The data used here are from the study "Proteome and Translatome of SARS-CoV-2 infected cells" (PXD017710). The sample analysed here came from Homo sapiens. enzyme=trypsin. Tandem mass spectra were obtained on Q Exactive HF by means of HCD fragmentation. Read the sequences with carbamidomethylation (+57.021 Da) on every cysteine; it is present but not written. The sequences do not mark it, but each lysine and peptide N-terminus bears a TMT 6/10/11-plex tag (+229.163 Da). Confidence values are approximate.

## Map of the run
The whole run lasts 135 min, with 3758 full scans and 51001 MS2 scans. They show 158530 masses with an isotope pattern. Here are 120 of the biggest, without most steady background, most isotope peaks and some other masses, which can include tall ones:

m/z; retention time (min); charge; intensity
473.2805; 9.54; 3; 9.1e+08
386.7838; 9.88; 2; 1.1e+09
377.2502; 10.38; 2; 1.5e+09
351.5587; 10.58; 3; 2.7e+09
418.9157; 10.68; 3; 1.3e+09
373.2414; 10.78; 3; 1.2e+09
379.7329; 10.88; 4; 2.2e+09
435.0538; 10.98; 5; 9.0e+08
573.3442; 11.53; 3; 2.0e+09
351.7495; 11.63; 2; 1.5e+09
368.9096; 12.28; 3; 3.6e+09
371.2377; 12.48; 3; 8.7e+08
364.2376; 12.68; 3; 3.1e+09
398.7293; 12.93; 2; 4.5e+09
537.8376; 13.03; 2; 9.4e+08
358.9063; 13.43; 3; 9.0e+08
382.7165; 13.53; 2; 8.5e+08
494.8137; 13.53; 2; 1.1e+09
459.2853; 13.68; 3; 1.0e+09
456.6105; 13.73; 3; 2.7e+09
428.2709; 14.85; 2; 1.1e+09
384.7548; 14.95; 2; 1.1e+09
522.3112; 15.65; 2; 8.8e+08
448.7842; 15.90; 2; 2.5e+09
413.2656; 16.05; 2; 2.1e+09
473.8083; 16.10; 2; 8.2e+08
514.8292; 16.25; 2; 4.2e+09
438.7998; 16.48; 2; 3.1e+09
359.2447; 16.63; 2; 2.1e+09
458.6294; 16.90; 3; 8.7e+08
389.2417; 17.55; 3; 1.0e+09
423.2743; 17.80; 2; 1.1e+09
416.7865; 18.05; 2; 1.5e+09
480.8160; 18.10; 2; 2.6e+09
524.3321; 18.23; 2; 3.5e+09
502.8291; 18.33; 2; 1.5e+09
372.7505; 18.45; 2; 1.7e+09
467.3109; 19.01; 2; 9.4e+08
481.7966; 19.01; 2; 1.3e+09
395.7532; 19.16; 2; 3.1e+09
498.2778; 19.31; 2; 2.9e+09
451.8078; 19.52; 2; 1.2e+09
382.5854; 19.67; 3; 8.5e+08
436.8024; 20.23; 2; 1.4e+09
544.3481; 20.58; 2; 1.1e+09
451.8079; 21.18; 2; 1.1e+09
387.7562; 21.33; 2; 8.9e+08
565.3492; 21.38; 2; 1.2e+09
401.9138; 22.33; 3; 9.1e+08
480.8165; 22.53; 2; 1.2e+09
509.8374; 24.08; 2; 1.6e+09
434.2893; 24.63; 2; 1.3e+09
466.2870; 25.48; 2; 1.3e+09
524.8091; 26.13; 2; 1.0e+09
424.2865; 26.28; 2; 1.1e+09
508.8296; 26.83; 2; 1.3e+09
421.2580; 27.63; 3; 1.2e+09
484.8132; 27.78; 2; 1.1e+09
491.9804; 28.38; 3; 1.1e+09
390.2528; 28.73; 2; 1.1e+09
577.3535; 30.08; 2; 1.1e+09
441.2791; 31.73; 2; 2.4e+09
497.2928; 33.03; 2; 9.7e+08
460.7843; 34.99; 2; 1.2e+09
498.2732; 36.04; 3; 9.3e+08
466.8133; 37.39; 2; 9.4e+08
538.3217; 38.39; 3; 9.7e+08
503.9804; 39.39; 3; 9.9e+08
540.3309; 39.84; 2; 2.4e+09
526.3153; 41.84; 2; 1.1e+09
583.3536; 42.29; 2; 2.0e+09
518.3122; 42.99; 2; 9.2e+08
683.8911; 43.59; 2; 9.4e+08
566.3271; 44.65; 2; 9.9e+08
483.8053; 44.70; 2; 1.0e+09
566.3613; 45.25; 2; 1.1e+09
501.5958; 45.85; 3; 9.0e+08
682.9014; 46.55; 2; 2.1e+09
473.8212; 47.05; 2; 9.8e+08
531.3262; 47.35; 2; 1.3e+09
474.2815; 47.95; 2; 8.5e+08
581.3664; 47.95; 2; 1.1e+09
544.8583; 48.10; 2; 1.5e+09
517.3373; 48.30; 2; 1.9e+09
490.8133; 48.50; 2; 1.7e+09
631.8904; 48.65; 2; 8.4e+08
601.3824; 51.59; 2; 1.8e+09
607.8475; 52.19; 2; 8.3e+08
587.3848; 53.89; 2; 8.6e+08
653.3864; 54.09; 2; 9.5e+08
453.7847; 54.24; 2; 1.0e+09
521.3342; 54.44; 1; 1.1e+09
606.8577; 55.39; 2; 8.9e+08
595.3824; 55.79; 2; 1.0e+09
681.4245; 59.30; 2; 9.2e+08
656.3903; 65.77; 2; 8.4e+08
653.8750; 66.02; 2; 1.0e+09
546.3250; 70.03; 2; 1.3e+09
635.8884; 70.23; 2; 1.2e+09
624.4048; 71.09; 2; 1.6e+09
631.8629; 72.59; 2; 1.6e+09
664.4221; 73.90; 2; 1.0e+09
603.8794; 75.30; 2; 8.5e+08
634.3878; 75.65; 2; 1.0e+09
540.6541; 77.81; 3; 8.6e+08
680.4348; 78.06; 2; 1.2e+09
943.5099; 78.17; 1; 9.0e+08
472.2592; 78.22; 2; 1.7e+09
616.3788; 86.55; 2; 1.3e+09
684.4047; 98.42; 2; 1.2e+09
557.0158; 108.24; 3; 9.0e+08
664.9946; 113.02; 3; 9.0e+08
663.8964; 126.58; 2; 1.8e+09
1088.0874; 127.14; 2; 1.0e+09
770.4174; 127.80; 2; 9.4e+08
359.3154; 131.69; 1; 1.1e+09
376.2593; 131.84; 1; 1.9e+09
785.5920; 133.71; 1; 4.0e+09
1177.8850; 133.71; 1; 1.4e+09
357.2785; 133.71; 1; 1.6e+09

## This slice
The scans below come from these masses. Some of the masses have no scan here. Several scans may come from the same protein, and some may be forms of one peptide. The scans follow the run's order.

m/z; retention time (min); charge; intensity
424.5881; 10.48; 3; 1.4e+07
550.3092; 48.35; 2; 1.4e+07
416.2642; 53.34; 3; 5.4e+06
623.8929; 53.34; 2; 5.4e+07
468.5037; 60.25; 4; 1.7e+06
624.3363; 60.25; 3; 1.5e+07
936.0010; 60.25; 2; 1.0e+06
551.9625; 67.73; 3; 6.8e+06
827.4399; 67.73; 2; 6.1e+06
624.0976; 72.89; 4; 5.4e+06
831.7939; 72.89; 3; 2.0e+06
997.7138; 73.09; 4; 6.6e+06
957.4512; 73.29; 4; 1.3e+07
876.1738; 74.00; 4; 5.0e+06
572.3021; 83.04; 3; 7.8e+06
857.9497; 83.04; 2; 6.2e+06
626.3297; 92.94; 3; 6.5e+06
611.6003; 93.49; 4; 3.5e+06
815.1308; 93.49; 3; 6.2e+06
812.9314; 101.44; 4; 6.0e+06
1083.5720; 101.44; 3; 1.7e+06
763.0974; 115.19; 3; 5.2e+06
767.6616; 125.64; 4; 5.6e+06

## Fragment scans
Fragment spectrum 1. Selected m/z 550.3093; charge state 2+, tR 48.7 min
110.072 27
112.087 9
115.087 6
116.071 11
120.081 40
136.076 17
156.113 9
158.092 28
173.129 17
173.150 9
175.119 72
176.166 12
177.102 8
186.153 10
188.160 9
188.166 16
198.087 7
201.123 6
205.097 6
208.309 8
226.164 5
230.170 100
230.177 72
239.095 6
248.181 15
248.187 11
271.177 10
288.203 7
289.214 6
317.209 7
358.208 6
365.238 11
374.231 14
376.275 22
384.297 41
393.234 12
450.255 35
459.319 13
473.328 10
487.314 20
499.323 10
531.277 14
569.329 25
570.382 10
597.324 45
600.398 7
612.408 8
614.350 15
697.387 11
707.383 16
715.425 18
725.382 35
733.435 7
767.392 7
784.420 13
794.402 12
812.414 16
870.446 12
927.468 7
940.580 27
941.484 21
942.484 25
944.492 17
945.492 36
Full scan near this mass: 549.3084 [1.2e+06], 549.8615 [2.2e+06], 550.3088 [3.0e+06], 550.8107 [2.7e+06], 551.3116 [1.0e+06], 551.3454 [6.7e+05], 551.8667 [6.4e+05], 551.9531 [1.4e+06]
Ion assignments: 112.087 -> imm R-NH3; 120.081 -> imm F; 136.076 -> imm Y; 158.092 -> y(1)-NH3; 175.119 -> y(1); 230.170 -> tag ion; 271.177 -> y(2)-NH3; 288.203 -> y(2); 358.208 -> y(3)-NH3; 365.238 -> a(1); 393.234 -> b(1); 450.255 -> b(2); 569.329 -> a(3); 597.324 -> b(3); 697.387 -> a(4); 707.383 -> y(6); 725.382 -> b(4); 784.420 -> a(5); 794.402 -> b(5)-H2O; 812.414 -> b(5)
First choice: YGFQSLR
Confidence: high
Could also be: -
From: Prenylcysteine oxidase 1 (PCYOX1, Q9UHG3)

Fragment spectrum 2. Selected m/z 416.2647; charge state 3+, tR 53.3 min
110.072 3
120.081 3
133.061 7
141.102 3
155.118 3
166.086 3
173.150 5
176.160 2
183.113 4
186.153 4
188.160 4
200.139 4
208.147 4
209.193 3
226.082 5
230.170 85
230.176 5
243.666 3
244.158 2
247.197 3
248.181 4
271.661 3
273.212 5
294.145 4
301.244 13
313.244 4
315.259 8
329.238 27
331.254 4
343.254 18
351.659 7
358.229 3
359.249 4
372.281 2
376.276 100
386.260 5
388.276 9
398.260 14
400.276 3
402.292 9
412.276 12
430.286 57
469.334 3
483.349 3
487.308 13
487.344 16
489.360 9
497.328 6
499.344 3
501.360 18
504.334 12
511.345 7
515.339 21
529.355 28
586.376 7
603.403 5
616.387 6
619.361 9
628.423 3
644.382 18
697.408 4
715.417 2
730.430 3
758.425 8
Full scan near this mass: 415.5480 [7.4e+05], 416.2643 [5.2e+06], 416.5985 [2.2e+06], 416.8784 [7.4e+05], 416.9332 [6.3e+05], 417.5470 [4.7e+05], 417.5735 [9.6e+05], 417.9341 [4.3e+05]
Ion assignments: 230.170 -> tag ion; 244.158 -> y(2)-NH3++; 315.259 -> a(1); 343.254 -> b(1); 359.249 -> y(1)-NH3; 376.276 -> y(1); 402.292 -> a(2); 412.276 -> b(2)-H2O; 430.286 -> b(2); 487.308 -> y(2)-NH3; 501.360 -> a(3); 504.334 -> y(2); 511.345 -> b(3)-H2O; 529.355 -> b(3); 619.361 -> y(3); 628.423 -> b(4)
First choice: LSVVDQK
Confidence: fairly high
Could also be: -
From: Something about silencing protein 10 (UTP3, Q9NQZ2)
Probably mixed in: VSVENIK, 3+, precursor 416.26. Ions: 489.360 -> y(2); 515.339 -> b(3); 603.403 -> y(3); 644.382 -> b(4); 758.425 -> b(5)

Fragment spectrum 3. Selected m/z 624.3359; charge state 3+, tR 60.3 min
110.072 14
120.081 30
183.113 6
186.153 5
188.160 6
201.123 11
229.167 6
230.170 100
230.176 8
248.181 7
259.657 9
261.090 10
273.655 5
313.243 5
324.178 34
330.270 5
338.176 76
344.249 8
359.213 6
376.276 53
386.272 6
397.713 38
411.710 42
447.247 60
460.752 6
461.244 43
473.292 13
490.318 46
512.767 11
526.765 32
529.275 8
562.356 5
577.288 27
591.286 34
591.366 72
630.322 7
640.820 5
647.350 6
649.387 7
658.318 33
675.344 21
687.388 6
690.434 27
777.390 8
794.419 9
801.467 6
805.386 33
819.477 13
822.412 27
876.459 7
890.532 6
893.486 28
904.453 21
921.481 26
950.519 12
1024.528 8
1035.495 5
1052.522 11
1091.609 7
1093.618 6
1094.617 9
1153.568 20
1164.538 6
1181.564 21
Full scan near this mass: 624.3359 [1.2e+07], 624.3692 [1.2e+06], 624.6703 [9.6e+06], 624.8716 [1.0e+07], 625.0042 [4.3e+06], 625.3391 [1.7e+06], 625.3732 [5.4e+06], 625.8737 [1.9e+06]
Ion assignments: 120.081 -> imm F; 183.113 -> internal VT-H2O; 201.123 -> internal VT; 230.170 -> tag ion; 261.090 -> internal ME; 273.655 -> b(2)++; 338.176 -> b(3)++; 376.276 -> y(1); 386.272 -> b(1); 411.710 -> b(4)++; 461.244 -> b(5)++; 473.292 -> y(2)-NH3; 490.318 -> y(2); 526.765 -> b(6)++; 529.275 -> b(2)-NH3; 591.286 -> b(7)++; 591.366 -> y(3); 640.820 -> b(8)++; 647.350 -> a(3); 658.318 -> b(3)-NH3; 675.344 -> b(3); 690.434 -> y(4); 794.419 -> a(4); 801.467 -> y(5)-H2O; 805.386 -> b(4)-NH3; 819.477 -> y(5); 822.412 -> b(4); 893.486 -> a(5); 904.453 -> b(5)-NH3; 921.481 -> b(5); 950.519 -> y(6); 1024.528 -> a(6); 1035.495 -> b(6)-NH3; 1052.522 -> b(6); 1153.568 -> a(7); 1164.538 -> b(7)-NH3; 1181.564 -> b(7)
First choice: RCEFVMEVTNK
Confidence: high
Could also be: -
From: UTP--glucose-1-phosphate uridylyltransferase (UGP2, Q16851)

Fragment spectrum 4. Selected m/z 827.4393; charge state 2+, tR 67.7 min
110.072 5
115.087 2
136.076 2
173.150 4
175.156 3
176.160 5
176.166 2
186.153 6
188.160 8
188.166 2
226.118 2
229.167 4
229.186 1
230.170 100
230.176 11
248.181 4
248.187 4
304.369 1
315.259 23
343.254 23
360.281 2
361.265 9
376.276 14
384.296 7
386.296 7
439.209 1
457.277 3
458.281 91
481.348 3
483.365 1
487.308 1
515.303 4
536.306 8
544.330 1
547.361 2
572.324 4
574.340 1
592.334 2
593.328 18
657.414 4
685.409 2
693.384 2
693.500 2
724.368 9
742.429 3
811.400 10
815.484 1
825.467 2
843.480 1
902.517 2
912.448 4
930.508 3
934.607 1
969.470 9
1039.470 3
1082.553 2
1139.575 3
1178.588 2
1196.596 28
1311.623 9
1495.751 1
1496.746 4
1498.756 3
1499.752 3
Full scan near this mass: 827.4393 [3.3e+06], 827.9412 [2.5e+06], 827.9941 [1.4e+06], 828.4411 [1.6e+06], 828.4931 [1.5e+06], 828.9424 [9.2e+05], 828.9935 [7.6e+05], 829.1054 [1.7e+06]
Ion assignments: 230.170 -> tag ion; 315.259 -> a(1); 343.254 -> b(1); 376.276 -> y(1); 458.281 -> b(2); 487.308 -> a(3); 515.303 -> b(3); 536.306 -> y(2); 544.330 -> a(4); 572.324 -> b(4); 593.328 -> y(3); 657.414 -> a(5); 685.409 -> b(5); 724.368 -> y(4); 742.429 -> b(6); 811.400 -> y(5); 815.484 -> a(7); 825.467 -> b(7)-H2O; 843.480 -> b(7); 902.517 -> a(8); 912.448 -> y(6); 930.508 -> b(8); 969.470 -> y(7); 1082.553 -> y(8); 1139.575 -> y(9); 1178.588 -> y(10)-H2O; 1196.596 -> y(10); 1311.623 -> y(11)
First choice: LN(deam)GGLGTSMGCK
Confidence: high
Could also be: -
From: UTP--glucose-1-phosphate uridylyltransferase (UGP2, Q16851)

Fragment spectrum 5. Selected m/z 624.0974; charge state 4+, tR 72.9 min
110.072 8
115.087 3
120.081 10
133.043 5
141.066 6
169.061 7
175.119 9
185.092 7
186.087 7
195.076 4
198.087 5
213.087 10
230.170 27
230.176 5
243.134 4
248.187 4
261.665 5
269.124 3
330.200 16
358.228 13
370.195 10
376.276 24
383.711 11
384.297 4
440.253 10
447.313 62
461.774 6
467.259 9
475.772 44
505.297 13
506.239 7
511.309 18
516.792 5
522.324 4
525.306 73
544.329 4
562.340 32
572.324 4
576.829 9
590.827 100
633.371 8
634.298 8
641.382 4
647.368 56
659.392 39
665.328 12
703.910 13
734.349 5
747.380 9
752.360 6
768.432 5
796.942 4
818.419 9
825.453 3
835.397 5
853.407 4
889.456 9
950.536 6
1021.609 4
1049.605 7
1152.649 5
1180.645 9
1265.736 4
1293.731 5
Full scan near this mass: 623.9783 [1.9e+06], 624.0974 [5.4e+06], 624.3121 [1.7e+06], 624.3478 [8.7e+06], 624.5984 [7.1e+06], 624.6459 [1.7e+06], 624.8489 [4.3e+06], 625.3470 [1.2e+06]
Ion assignments: 110.072 -> imm H; 185.092 -> internal PD-CO; 186.087 -> internal AN; 213.087 -> internal PD; 230.170 -> tag ion; 243.134 -> internal EI; 330.200 -> y(4)++; 376.276 -> y(1); 383.711 -> b(4)++; 440.253 -> b(5)++; 447.313 -> y(2); 467.259 -> b(6)-NH3++; 475.772 -> b(6)++; 516.792 -> b(7)-NH3++; 525.306 -> b(7)++; 544.329 -> y(3)-H2O; 562.340 -> y(3); 590.827 -> b(8)++; 641.382 -> y(4)-H2O; 647.368 -> b(9)++; 659.392 -> y(4); 703.910 -> b(10)++; 768.432 -> b(11)++; 796.942 -> b(12)++; 825.453 -> b(13)++; 950.536 -> b(6); 1021.609 -> a(7); 1049.605 -> b(7); 1152.649 -> a(8); 1180.645 -> b(8); 1265.736 -> a(9); 1293.731 -> b(9)
First choice: NRHEIAVMLLEGGANPDAK
Confidence: high
Could also be: -
From: 26S proteasome non-ATPase regulatory subunit 10 (PSMD10, O75832)
Probably mixed in: QFCSTQAALQAMER, 3+, precursor 623.98. Ions: 175.119 -> y(1); 505.297 -> b(2); 506.239 -> y(4); 634.298 -> y(5); 665.328 -> b(3); 747.380 -> y(6); 752.360 -> b(4); 818.419 -> y(7); 853.407 -> b(5); 889.456 -> y(8)

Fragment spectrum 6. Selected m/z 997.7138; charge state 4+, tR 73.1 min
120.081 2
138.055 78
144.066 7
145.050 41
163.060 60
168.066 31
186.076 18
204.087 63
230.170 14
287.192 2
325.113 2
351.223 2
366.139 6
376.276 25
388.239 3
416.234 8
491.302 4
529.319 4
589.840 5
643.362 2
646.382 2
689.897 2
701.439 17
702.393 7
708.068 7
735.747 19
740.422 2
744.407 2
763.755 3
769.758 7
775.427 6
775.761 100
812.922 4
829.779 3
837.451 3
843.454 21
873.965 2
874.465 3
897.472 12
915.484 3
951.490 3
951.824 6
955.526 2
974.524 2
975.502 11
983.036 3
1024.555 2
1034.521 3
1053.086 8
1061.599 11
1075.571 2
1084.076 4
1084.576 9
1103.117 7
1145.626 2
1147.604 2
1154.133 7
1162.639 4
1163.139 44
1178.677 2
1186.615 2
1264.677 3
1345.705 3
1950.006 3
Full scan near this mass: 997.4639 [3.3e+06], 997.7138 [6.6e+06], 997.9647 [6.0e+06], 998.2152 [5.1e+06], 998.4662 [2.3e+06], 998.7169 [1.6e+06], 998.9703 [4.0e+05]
Ion assignments: 120.081 -> imm F; 138.055 -> HexNAc fragment oxonium; 144.066 -> HexNAc fragment oxonium; 168.066 -> HexNAc-2H2O oxonium; 186.076 -> HexNAc-H2O oxonium; 204.087 -> HexNAc oxonium; 230.170 -> tag ion; 287.192 -> b(1); 351.223 -> y(4)++; 366.139 -> HexHexNAc oxonium; 376.276 -> y(1); 388.239 -> a(2); 416.234 -> b(2); 491.302 -> y(2); 529.319 -> b(3); 589.840 -> y(8)++; 643.362 -> b(4); 646.382 -> y(9)++; 689.897 -> y(10)++; 701.439 -> y(4); 708.068 -> Y0+++; 740.422 -> y(11)++; 744.407 -> b(5); 775.761 -> Y1+++; 843.454 -> Y2+++; 873.965 -> b(14)++; 874.465 -> b(14)++ M+1; 897.472 -> Y3+++; 951.490 -> Y4+++; 951.824 -> Y4+++ M+1; 1061.599 -> Y0++; 1163.139 -> Y1++; 1178.677 -> y(8); 1264.677 -> Y2++; 1345.705 -> Y3++
First choice: GELN(HexNAc2Hex9)TSIFSSRPIDK isolated at M+1
Confidence: fairly high
Could also be: -
From: Prenylcysteine oxidase 1 (PCYOX1, Q9UHG3)

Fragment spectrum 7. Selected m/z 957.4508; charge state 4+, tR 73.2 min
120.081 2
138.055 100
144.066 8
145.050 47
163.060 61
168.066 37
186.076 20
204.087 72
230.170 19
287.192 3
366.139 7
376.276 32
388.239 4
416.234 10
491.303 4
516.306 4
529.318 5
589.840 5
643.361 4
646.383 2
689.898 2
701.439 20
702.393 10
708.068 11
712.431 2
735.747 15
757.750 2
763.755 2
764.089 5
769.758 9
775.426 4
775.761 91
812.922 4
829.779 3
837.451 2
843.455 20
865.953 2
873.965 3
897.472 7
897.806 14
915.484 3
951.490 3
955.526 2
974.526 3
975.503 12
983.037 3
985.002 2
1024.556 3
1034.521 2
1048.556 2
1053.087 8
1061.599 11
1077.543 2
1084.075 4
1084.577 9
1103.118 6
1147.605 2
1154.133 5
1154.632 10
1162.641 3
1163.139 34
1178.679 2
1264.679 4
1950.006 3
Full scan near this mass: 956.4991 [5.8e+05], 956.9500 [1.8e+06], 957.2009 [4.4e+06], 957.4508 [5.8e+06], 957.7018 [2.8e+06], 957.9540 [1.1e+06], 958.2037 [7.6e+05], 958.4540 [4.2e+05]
Ion assignments: 120.081 -> imm F; 138.055 -> HexNAc fragment oxonium; 144.066 -> HexNAc fragment oxonium; 168.066 -> HexNAc-2H2O oxonium; 186.076 -> HexNAc-H2O oxonium; 204.087 -> HexNAc oxonium; 230.170 -> tag ion; 287.192 -> b(1); 366.139 -> HexHexNAc oxonium; 376.276 -> y(1); 388.239 -> a(2); 416.234 -> b(2); 491.303 -> y(2); 516.306 -> y(7)++; 529.318 -> b(3); 589.840 -> y(8)++; 643.361 -> b(4); 646.383 -> y(9)++; 689.898 -> y(10)++; 701.439 -> y(4); 708.068 -> Y0+++; 775.761 -> Y1+++; 843.455 -> Y2+++; 873.965 -> b(14)++; 897.472 -> Y3+++; 897.806 -> Y3+++ M+1; 951.490 -> Y4+++; 1061.599 -> Y0++; 1163.139 -> Y1++; 1178.679 -> y(8); 1264.679 -> Y2++
First choice: GELN(HexNAc2Hex8)TSIFSSRPIDK isolated at M+2
Confidence: fairly high
Could also be: -
From: Prenylcysteine oxidase 1 (PCYOX1, Q9UHG3)

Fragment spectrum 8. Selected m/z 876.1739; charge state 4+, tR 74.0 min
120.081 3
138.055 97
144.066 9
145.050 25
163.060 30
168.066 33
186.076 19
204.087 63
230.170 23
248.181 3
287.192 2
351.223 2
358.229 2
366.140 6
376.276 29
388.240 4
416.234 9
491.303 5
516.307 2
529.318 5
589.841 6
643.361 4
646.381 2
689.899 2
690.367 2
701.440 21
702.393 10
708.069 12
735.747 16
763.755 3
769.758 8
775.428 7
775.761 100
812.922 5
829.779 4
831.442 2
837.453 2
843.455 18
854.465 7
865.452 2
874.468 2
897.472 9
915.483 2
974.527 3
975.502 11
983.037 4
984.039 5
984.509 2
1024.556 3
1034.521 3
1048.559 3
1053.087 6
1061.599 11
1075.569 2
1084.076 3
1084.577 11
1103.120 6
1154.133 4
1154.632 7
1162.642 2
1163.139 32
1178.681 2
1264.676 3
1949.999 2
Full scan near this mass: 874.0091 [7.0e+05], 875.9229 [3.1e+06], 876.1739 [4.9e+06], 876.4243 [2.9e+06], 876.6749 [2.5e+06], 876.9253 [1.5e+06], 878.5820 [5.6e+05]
Ion assignments: 120.081 -> imm F; 138.055 -> HexNAc fragment oxonium; 144.066 -> HexNAc fragment oxonium; 168.066 -> HexNAc-2H2O oxonium; 186.076 -> HexNAc-H2O oxonium; 204.087 -> HexNAc oxonium; 230.170 -> tag ion; 287.192 -> b(1); 351.223 -> y(4)++; 366.140 -> HexHexNAc oxonium; 376.276 -> y(1); 388.240 -> a(2); 416.234 -> b(2); 491.303 -> y(2); 516.307 -> y(7)++; 529.318 -> b(3); 589.841 -> y(8)++; 643.361 -> b(4); 646.381 -> y(9)++; 689.899 -> y(10)++; 701.440 -> y(4); 708.069 -> Y0+++; 775.761 -> Y1+++; 831.442 -> b(6); 843.455 -> Y2+++; 865.452 -> b(14)-NH3++; 897.472 -> Y3+++; 1061.599 -> Y0++; 1163.139 -> Y1++; 1178.681 -> y(8); 1264.676 -> Y2++
First choice: GELN(HexNAc2Hex6)TSIFSSRPIDK isolated at M+1
Confidence: fairly high
Could also be: -
From: Prenylcysteine oxidase 1 (PCYOX1, Q9UHG3)

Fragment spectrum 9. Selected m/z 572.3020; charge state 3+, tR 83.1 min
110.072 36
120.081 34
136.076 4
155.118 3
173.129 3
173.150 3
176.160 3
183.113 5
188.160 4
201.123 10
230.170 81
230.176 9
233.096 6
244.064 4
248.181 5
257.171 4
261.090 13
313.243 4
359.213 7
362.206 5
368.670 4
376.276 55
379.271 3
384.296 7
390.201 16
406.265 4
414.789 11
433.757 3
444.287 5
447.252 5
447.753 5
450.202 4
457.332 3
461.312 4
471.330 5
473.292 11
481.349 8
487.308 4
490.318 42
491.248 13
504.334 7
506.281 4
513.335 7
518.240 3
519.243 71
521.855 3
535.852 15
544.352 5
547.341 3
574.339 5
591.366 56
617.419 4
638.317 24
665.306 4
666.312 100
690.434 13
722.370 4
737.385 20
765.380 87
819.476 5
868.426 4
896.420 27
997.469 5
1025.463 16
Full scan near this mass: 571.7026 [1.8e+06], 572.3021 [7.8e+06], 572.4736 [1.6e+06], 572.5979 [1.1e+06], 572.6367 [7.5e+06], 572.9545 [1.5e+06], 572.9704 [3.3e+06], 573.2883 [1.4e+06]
Relative to scan 3, this peptide measures about 156.10 Da lighter. Recurring here: that scan's y(1), y(2), y(3), y(4) and y(5). Shifted by that mass: scan 3's b(3) to 519.243 (b(2) here), b(4) to 666.312 (b(3) here), b(5) to 765.380 (b(4) here), b(6) to 896.420 (b(5) here), b(7) to 1025.463 (b(6) here).
Ion assignments: 120.081 -> imm F; 173.129 -> internal VT-CO; 183.113 -> internal VT-H2O; 201.123 -> internal VT; 230.170 -> tag ion; 233.096 -> internal ME-CO; 261.090 -> internal ME; 362.206 -> a(1); 376.276 -> y(1); 390.201 -> b(1); 473.292 -> y(2)-NH3; 490.318 -> y(2); 491.248 -> a(2); 519.243 -> b(2); 574.339 -> y(3)-NH3; 591.366 -> y(3); 638.317 -> a(3); 666.312 -> b(3); 690.434 -> y(4); 737.385 -> a(4); 765.380 -> b(4); 819.476 -> y(5); 868.426 -> a(5); 896.420 -> b(5); 997.469 -> a(6); 1025.463 -> b(6)
First choice: CEFVMEVTNK
Confidence: high
Could also be: -
From: UTP--glucose-1-phosphate uridylyltransferase (UGP2, Q16851)

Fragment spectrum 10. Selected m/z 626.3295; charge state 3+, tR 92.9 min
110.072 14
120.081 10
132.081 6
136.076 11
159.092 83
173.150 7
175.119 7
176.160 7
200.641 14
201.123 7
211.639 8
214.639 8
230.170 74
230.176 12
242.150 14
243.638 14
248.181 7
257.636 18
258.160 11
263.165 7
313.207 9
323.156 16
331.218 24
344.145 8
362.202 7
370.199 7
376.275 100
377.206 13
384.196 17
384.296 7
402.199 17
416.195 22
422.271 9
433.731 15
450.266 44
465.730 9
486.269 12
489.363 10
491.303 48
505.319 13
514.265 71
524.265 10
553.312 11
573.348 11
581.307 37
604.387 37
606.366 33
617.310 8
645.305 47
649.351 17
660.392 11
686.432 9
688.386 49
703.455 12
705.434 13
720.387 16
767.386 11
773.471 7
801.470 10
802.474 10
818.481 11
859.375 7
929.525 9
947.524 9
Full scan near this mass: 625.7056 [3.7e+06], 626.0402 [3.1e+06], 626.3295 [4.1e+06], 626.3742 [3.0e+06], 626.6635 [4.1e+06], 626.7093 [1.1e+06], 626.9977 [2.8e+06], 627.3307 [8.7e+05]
Ion assignments: 110.072 -> imm H; 159.092 -> imm W; 230.170 -> tag ion; 257.636 -> b(2)++; 323.156 -> b(3)++; 344.145 -> internal VED; 376.275 -> y(1); 377.206 -> b(1); 416.195 -> b(4)++; 450.266 -> b(2)-CH4SO; 465.730 -> b(5)++; 486.269 -> a(2); 491.303 -> y(2); 514.265 -> b(2); 581.307 -> b(3)-CH4SO; 604.387 -> y(3); 617.310 -> a(3); 645.305 -> b(3); 686.432 -> y(4)-NH3; 703.455 -> y(4); 767.386 -> b(4)-CH4SO; 818.481 -> y(5); 947.524 -> y(6)
First choice: M(ox)HMWVEDVLDK
Confidence: high
Could also be: -
From: Prenylcysteine oxidase 1 (PCYOX1, Q9UHG3)
Probably mixed in: TPPYLQLQVTEK, 3+, precursor 625.71. Ions: 505.319 -> y(2); 606.366 -> y(3); 688.386 -> b(4); 705.434 -> y(4); 801.470 -> b(5); 929.525 -> b(6)

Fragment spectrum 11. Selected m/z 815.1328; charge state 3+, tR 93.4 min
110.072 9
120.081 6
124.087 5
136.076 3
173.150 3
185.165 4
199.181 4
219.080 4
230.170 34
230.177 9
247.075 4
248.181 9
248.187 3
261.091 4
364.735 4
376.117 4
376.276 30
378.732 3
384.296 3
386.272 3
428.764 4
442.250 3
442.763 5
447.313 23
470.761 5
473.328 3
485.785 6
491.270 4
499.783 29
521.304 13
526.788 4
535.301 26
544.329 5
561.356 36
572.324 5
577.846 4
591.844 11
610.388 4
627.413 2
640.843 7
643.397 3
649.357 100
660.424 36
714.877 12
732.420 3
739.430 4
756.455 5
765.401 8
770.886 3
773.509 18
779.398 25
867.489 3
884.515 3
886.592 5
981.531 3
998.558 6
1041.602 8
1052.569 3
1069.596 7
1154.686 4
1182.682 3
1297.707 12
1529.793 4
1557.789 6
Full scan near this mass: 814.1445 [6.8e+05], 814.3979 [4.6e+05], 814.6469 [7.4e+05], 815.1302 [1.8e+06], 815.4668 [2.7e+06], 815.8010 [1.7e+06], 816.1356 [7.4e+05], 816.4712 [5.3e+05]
Ion assignments: 219.080 -> internal DM-CO; 230.170 -> tag ion; 247.075 -> internal DM; 261.091 -> internal ME; 376.117 -> internal DME; 376.276 -> y(1); 378.732 -> b(4)++; 386.272 -> b(1); 442.763 -> b(5)++; 447.313 -> y(2); 491.270 -> b(6)-NH3++; 499.783 -> b(6)++; 526.788 -> b(7)-NH3++; 535.301 -> b(7)++; 544.329 -> y(3)-NH3; 561.356 -> y(3); 591.844 -> b(8)++; 610.388 -> b(3)-NH3; 627.413 -> b(3); 640.843 -> b(9)-NH3++; 643.397 -> y(4)-NH3; 649.357 -> b(9)++; 660.424 -> y(4); 714.877 -> b(10)++; 739.430 -> b(4)-NH3; 756.455 -> b(4); 770.886 -> b(11)-NH3++; 773.509 -> y(5); 779.398 -> b(11)++; 867.489 -> b(5)-NH3; 884.515 -> b(5); 886.592 -> y(6); 981.531 -> b(6)-NH3; 998.558 -> b(6); 1041.602 -> a(7); 1052.569 -> b(7)-NH3; 1069.596 -> b(7); 1154.686 -> a(8); 1182.682 -> b(8); 1297.707 -> b(9); 1529.793 -> a(11); 1557.789 -> b(11)
First choice: RLQEQNAIDMEIIVNAK
Confidence: high
Could also be: -
From: UTP--glucose-1-phosphate uridylyltransferase (UGP2, Q16851)

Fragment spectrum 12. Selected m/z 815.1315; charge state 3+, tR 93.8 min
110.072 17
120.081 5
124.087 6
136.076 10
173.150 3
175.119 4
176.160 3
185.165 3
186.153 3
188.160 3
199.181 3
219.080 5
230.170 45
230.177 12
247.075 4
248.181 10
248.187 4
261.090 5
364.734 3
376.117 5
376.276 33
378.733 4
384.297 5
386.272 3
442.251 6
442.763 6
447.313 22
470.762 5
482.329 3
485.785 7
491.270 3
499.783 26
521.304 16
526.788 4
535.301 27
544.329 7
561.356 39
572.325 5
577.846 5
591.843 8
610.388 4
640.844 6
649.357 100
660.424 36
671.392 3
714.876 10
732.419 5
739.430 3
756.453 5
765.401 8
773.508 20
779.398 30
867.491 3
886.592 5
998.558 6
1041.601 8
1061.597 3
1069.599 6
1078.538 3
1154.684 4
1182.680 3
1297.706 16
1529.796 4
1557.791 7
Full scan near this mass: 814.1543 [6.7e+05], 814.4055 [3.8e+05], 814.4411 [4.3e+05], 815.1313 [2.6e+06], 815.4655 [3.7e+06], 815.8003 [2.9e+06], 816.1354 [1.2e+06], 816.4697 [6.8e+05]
The same precursor as scan 11 and at about the same time. Shared peaks include that scan's b(11), b(11)++, y(1), y(2), y(3), y(4), y(5) and y(6).
Ion assignments: 219.080 -> internal DM-CO; 230.170 -> tag ion; 247.075 -> internal DM; 261.090 -> internal ME; 376.117 -> internal DME; 376.276 -> y(1); 378.733 -> b(4)++; 386.272 -> b(1); 442.763 -> b(5)++; 447.313 -> y(2); 482.329 -> b(2)-NH3; 491.270 -> b(6)-NH3++; 499.783 -> b(6)++; 526.788 -> b(7)-NH3++; 535.301 -> b(7)++; 544.329 -> y(3)-NH3; 561.356 -> y(3); 591.843 -> b(8)++; 610.388 -> b(3)-NH3; 640.844 -> b(9)-NH3++; 649.357 -> b(9)++; 660.424 -> y(4); 714.876 -> b(10)++; 739.430 -> b(4)-NH3; 756.453 -> b(4); 773.508 -> y(5); 779.398 -> b(11)++; 867.491 -> b(5)-NH3; 886.592 -> y(6); 998.558 -> b(6); 1041.601 -> a(7); 1069.599 -> b(7); 1154.684 -> a(8); 1182.680 -> b(8); 1297.706 -> b(9); 1529.796 -> a(11); 1557.791 -> b(11)
First choice: RLQEQNAIDMEIIVNAK
Confidence: high
Could also be: -
From: UTP--glucose-1-phosphate uridylyltransferase (UGP2, Q16851)

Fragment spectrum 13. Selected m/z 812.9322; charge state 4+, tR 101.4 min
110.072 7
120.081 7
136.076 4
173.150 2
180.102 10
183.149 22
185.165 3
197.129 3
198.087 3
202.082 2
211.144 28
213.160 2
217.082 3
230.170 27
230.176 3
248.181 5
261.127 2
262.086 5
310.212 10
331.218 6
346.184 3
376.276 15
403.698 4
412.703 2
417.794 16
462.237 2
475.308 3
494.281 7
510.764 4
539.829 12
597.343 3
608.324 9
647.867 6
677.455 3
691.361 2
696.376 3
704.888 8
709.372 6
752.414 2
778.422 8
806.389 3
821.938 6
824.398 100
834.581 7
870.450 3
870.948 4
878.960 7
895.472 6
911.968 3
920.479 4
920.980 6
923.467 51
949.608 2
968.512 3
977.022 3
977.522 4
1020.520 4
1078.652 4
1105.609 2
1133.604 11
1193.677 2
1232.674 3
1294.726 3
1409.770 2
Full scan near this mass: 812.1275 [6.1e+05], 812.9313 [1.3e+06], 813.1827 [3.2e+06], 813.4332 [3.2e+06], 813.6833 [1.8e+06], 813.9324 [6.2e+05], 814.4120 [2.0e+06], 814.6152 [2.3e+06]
Ion assignments: 120.081 -> imm F; 136.076 -> imm Y; 183.149 -> internal PL-CO; 185.165 -> internal LV-CO; 197.129 -> internal VP; 202.082 -> internal NS; 211.144 -> internal PL; 213.160 -> internal LV; 217.082 -> internal TD; 230.170 -> tag ion; 261.127 -> internal LM(ox); 262.086 -> internal M(ox)N; 310.212 -> internal VPL; 331.218 -> b(1); 376.276 -> y(1); 417.794 -> y(3)++; 475.308 -> y(4)++; 494.281 -> b(2); 539.829 -> y(5)++; 597.343 -> y(6)++; 608.324 -> b(3); 647.867 -> y(7)++; 691.361 -> b(4)-H2O; 696.376 -> y(8)-NH3++; 704.888 -> y(8)++; 709.372 -> b(4); 778.422 -> y(9)++; 806.389 -> b(5)-H2O; 821.938 -> y(10)++; 824.398 -> b(5); 834.581 -> y(3); 870.450 -> y(11)-NH3++; 870.948 -> y(11)-NH3++ M+1; 878.960 -> y(11)++; 895.472 -> a(6); 923.467 -> b(6); 949.608 -> y(4); 1020.520 -> b(7); 1078.652 -> y(5); 1105.609 -> a(8); 1133.604 -> b(8); 1193.677 -> y(6); 1232.674 -> b(9); 1294.726 -> y(7)
First choice: TYNTDVPLVLM(ox)NSFNTDEDTKK
Confidence: high
Could also be: -
From: UTP--glucose-1-phosphate uridylyltransferase (UGP2, Q16851)

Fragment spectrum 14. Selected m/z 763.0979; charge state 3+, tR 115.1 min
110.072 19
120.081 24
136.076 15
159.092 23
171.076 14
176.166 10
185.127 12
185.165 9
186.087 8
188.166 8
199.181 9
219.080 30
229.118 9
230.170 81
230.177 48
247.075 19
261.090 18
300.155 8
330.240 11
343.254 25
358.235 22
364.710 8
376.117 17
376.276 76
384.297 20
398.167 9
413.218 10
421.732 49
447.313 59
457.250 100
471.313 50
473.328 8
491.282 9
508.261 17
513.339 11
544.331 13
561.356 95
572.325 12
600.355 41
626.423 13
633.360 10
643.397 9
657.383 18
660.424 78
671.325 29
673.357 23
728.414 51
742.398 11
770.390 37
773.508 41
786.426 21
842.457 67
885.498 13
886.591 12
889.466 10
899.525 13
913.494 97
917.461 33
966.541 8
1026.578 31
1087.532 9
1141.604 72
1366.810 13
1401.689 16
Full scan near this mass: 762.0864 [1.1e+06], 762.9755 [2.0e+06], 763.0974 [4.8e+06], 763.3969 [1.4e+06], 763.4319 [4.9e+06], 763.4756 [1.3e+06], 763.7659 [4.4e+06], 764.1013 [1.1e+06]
Relative to scan 12, this peptide measures about 156.10 Da lighter. The peaks in common include scan 12's y(1), y(2), y(3), y(4), y(5) and y(6). Moved by the same mass: scan 12's b(4) to 600.355 (b(3) here), b(6) to 842.457 (b(5) here), b(7) to 913.494 (b(6) here), b(8) to 1026.578 (b(7) here), b(9) to 1141.604 (b(8) here).
Ion assignments: 185.127 -> internal AI; 186.087 -> internal NA; 219.080 -> internal DM-CO; 229.118 -> internal ID; 230.170 -> tag ion; 247.075 -> internal DM; 261.090 -> internal ME; 300.155 -> internal AID; 343.254 -> b(1); 376.117 -> internal DME; 376.276 -> y(1); 447.313 -> y(2); 471.313 -> b(2); 544.331 -> y(3)-NH3; 561.356 -> y(3); 600.355 -> b(3); 643.397 -> y(4)-NH3; 660.424 -> y(4); 728.414 -> b(4); 773.508 -> y(5); 842.457 -> b(5); 885.498 -> a(6); 886.591 -> y(6); 913.494 -> b(6); 1026.578 -> b(7); 1141.604 -> b(8); 1401.689 -> b(10)
First choice: LQEQNAIDMEIIVNAK
Confidence: high
Could also be: -
From: UTP--glucose-1-phosphate uridylyltransferase (UGP2, Q16851)

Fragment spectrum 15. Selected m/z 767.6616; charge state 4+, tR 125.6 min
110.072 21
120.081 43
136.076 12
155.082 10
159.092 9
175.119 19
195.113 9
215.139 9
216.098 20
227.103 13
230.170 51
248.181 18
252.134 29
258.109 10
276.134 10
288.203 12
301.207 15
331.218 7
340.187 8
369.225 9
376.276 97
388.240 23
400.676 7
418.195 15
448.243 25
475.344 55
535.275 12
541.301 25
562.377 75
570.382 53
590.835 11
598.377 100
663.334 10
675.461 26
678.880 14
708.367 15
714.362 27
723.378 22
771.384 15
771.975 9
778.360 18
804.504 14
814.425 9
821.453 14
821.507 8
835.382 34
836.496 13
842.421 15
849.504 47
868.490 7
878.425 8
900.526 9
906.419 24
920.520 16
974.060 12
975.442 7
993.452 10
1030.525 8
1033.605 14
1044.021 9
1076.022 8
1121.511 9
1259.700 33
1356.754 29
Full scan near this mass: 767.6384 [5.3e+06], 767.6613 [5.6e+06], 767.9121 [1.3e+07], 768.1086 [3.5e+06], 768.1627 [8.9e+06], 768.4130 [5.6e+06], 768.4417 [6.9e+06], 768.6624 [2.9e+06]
Ion assignments: 120.081 -> imm F; 216.098 -> internal GAS; 230.170 -> tag ion; 301.207 -> b(1); 376.276 -> y(1); 448.243 -> b(2); 475.344 -> y(2); 535.275 -> b(3); 562.377 -> y(3); 663.334 -> b(4); 675.461 -> y(4); 714.362 -> b(5)-CH4SO; 771.384 -> b(6)-CH4SO; 771.975 -> y(11)++; 778.360 -> b(5); 804.504 -> y(5); 835.382 -> b(6); 836.496 -> y(12)++; 842.421 -> b(7)-CH4SO; 878.425 -> a(7); 900.526 -> y(13)++; 906.419 -> b(7); 974.060 -> y(14)++; 975.442 -> b(8)-H2O; 993.452 -> b(8); 1076.022 -> b(17)++; 1121.511 -> b(9)
First choice: AM(ox)SQDGASQFQEVIRQELELSVK
Confidence: high
Could also be: -
From: UTP--glucose-1-phosphate uridylyltransferase (UGP2, Q16851)
Probably mixed in: TGPLPPGPPPEIVIYQELR, 3+, precursor 768.11. Ions: 175.119 -> y(1); 288.203 -> y(2); 388.240 -> b(2); 598.377 -> b(4); 708.367 -> y(5); 821.453 -> y(6); 849.504 -> b(7); 920.520 -> y(7); 1033.605 -> y(8); 1259.700 -> y(10); 1356.754 -> y(11)

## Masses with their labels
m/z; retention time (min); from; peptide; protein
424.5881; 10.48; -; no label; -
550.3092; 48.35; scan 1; YGFQSLR; PCYOX1
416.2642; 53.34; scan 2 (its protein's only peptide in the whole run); LSVVDQK; UTP3 (rests on one peptide)
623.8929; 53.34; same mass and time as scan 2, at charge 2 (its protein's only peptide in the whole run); LSVVDQK; UTP3 (rests on one peptide)
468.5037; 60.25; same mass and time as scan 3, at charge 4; RCEFVMEVTNK; UGP2
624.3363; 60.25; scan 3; RCEFVMEVTNK; UGP2
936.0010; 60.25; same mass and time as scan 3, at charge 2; RCEFVMEVTNK; UGP2
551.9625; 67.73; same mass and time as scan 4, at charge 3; LN(deam)GGLGTSMGCK; UGP2
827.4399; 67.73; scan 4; LN(deam)GGLGTSMGCK; UGP2
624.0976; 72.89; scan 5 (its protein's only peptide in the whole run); NRHEIAVMLLEGGANPDAK; PSMD10 (rests on one peptide)
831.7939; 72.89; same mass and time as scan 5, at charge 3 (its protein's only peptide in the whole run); NRHEIAVMLLEGGANPDAK; PSMD10 (rests on one peptide)
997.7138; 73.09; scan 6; GELN(HexNAc2Hex9)TSIFSSRPIDK isolated at M+1; PCYOX1
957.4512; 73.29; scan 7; GELN(HexNAc2Hex8)TSIFSSRPIDK isolated at M+2; PCYOX1
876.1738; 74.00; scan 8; GELN(HexNAc2Hex6)TSIFSSRPIDK isolated at M+1; PCYOX1
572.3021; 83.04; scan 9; CEFVMEVTNK; UGP2
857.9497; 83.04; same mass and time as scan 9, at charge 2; CEFVMEVTNK; UGP2
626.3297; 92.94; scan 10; M(ox)HMWVEDVLDK; PCYOX1
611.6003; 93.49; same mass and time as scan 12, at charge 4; RLQEQNAIDMEIIVNAK; UGP2
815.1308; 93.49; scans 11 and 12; RLQEQNAIDMEIIVNAK; UGP2
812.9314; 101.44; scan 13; TYNTDVPLVLM(ox)NSFNTDEDTKK; UGP2
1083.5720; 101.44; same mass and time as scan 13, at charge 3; TYNTDVPLVLM(ox)NSFNTDEDTKK; UGP2
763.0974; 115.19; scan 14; LQEQNAIDMEIIVNAK; UGP2
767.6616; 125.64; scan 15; AM(ox)SQDGASQFQEVIRQELELSVK; UGP2

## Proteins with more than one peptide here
- Scans 1, 6, 7, 8 and 10: 3 peptides of Prenylcysteine oxidase 1 (PCYOX1, Q9UHG3). These scans cover residues 145-162 and 350-364 of its 505 residues.
- Scans 3, 4, 9, 11, 12, 13, 14 and 15: 7 peptides of UTP--glucose-1-phosphate uridylyltransferase (UGP2, Q16851). These scans cover residues 11-33, 113-124, 152-173, 275-285 and 341-357 of its 508 residues.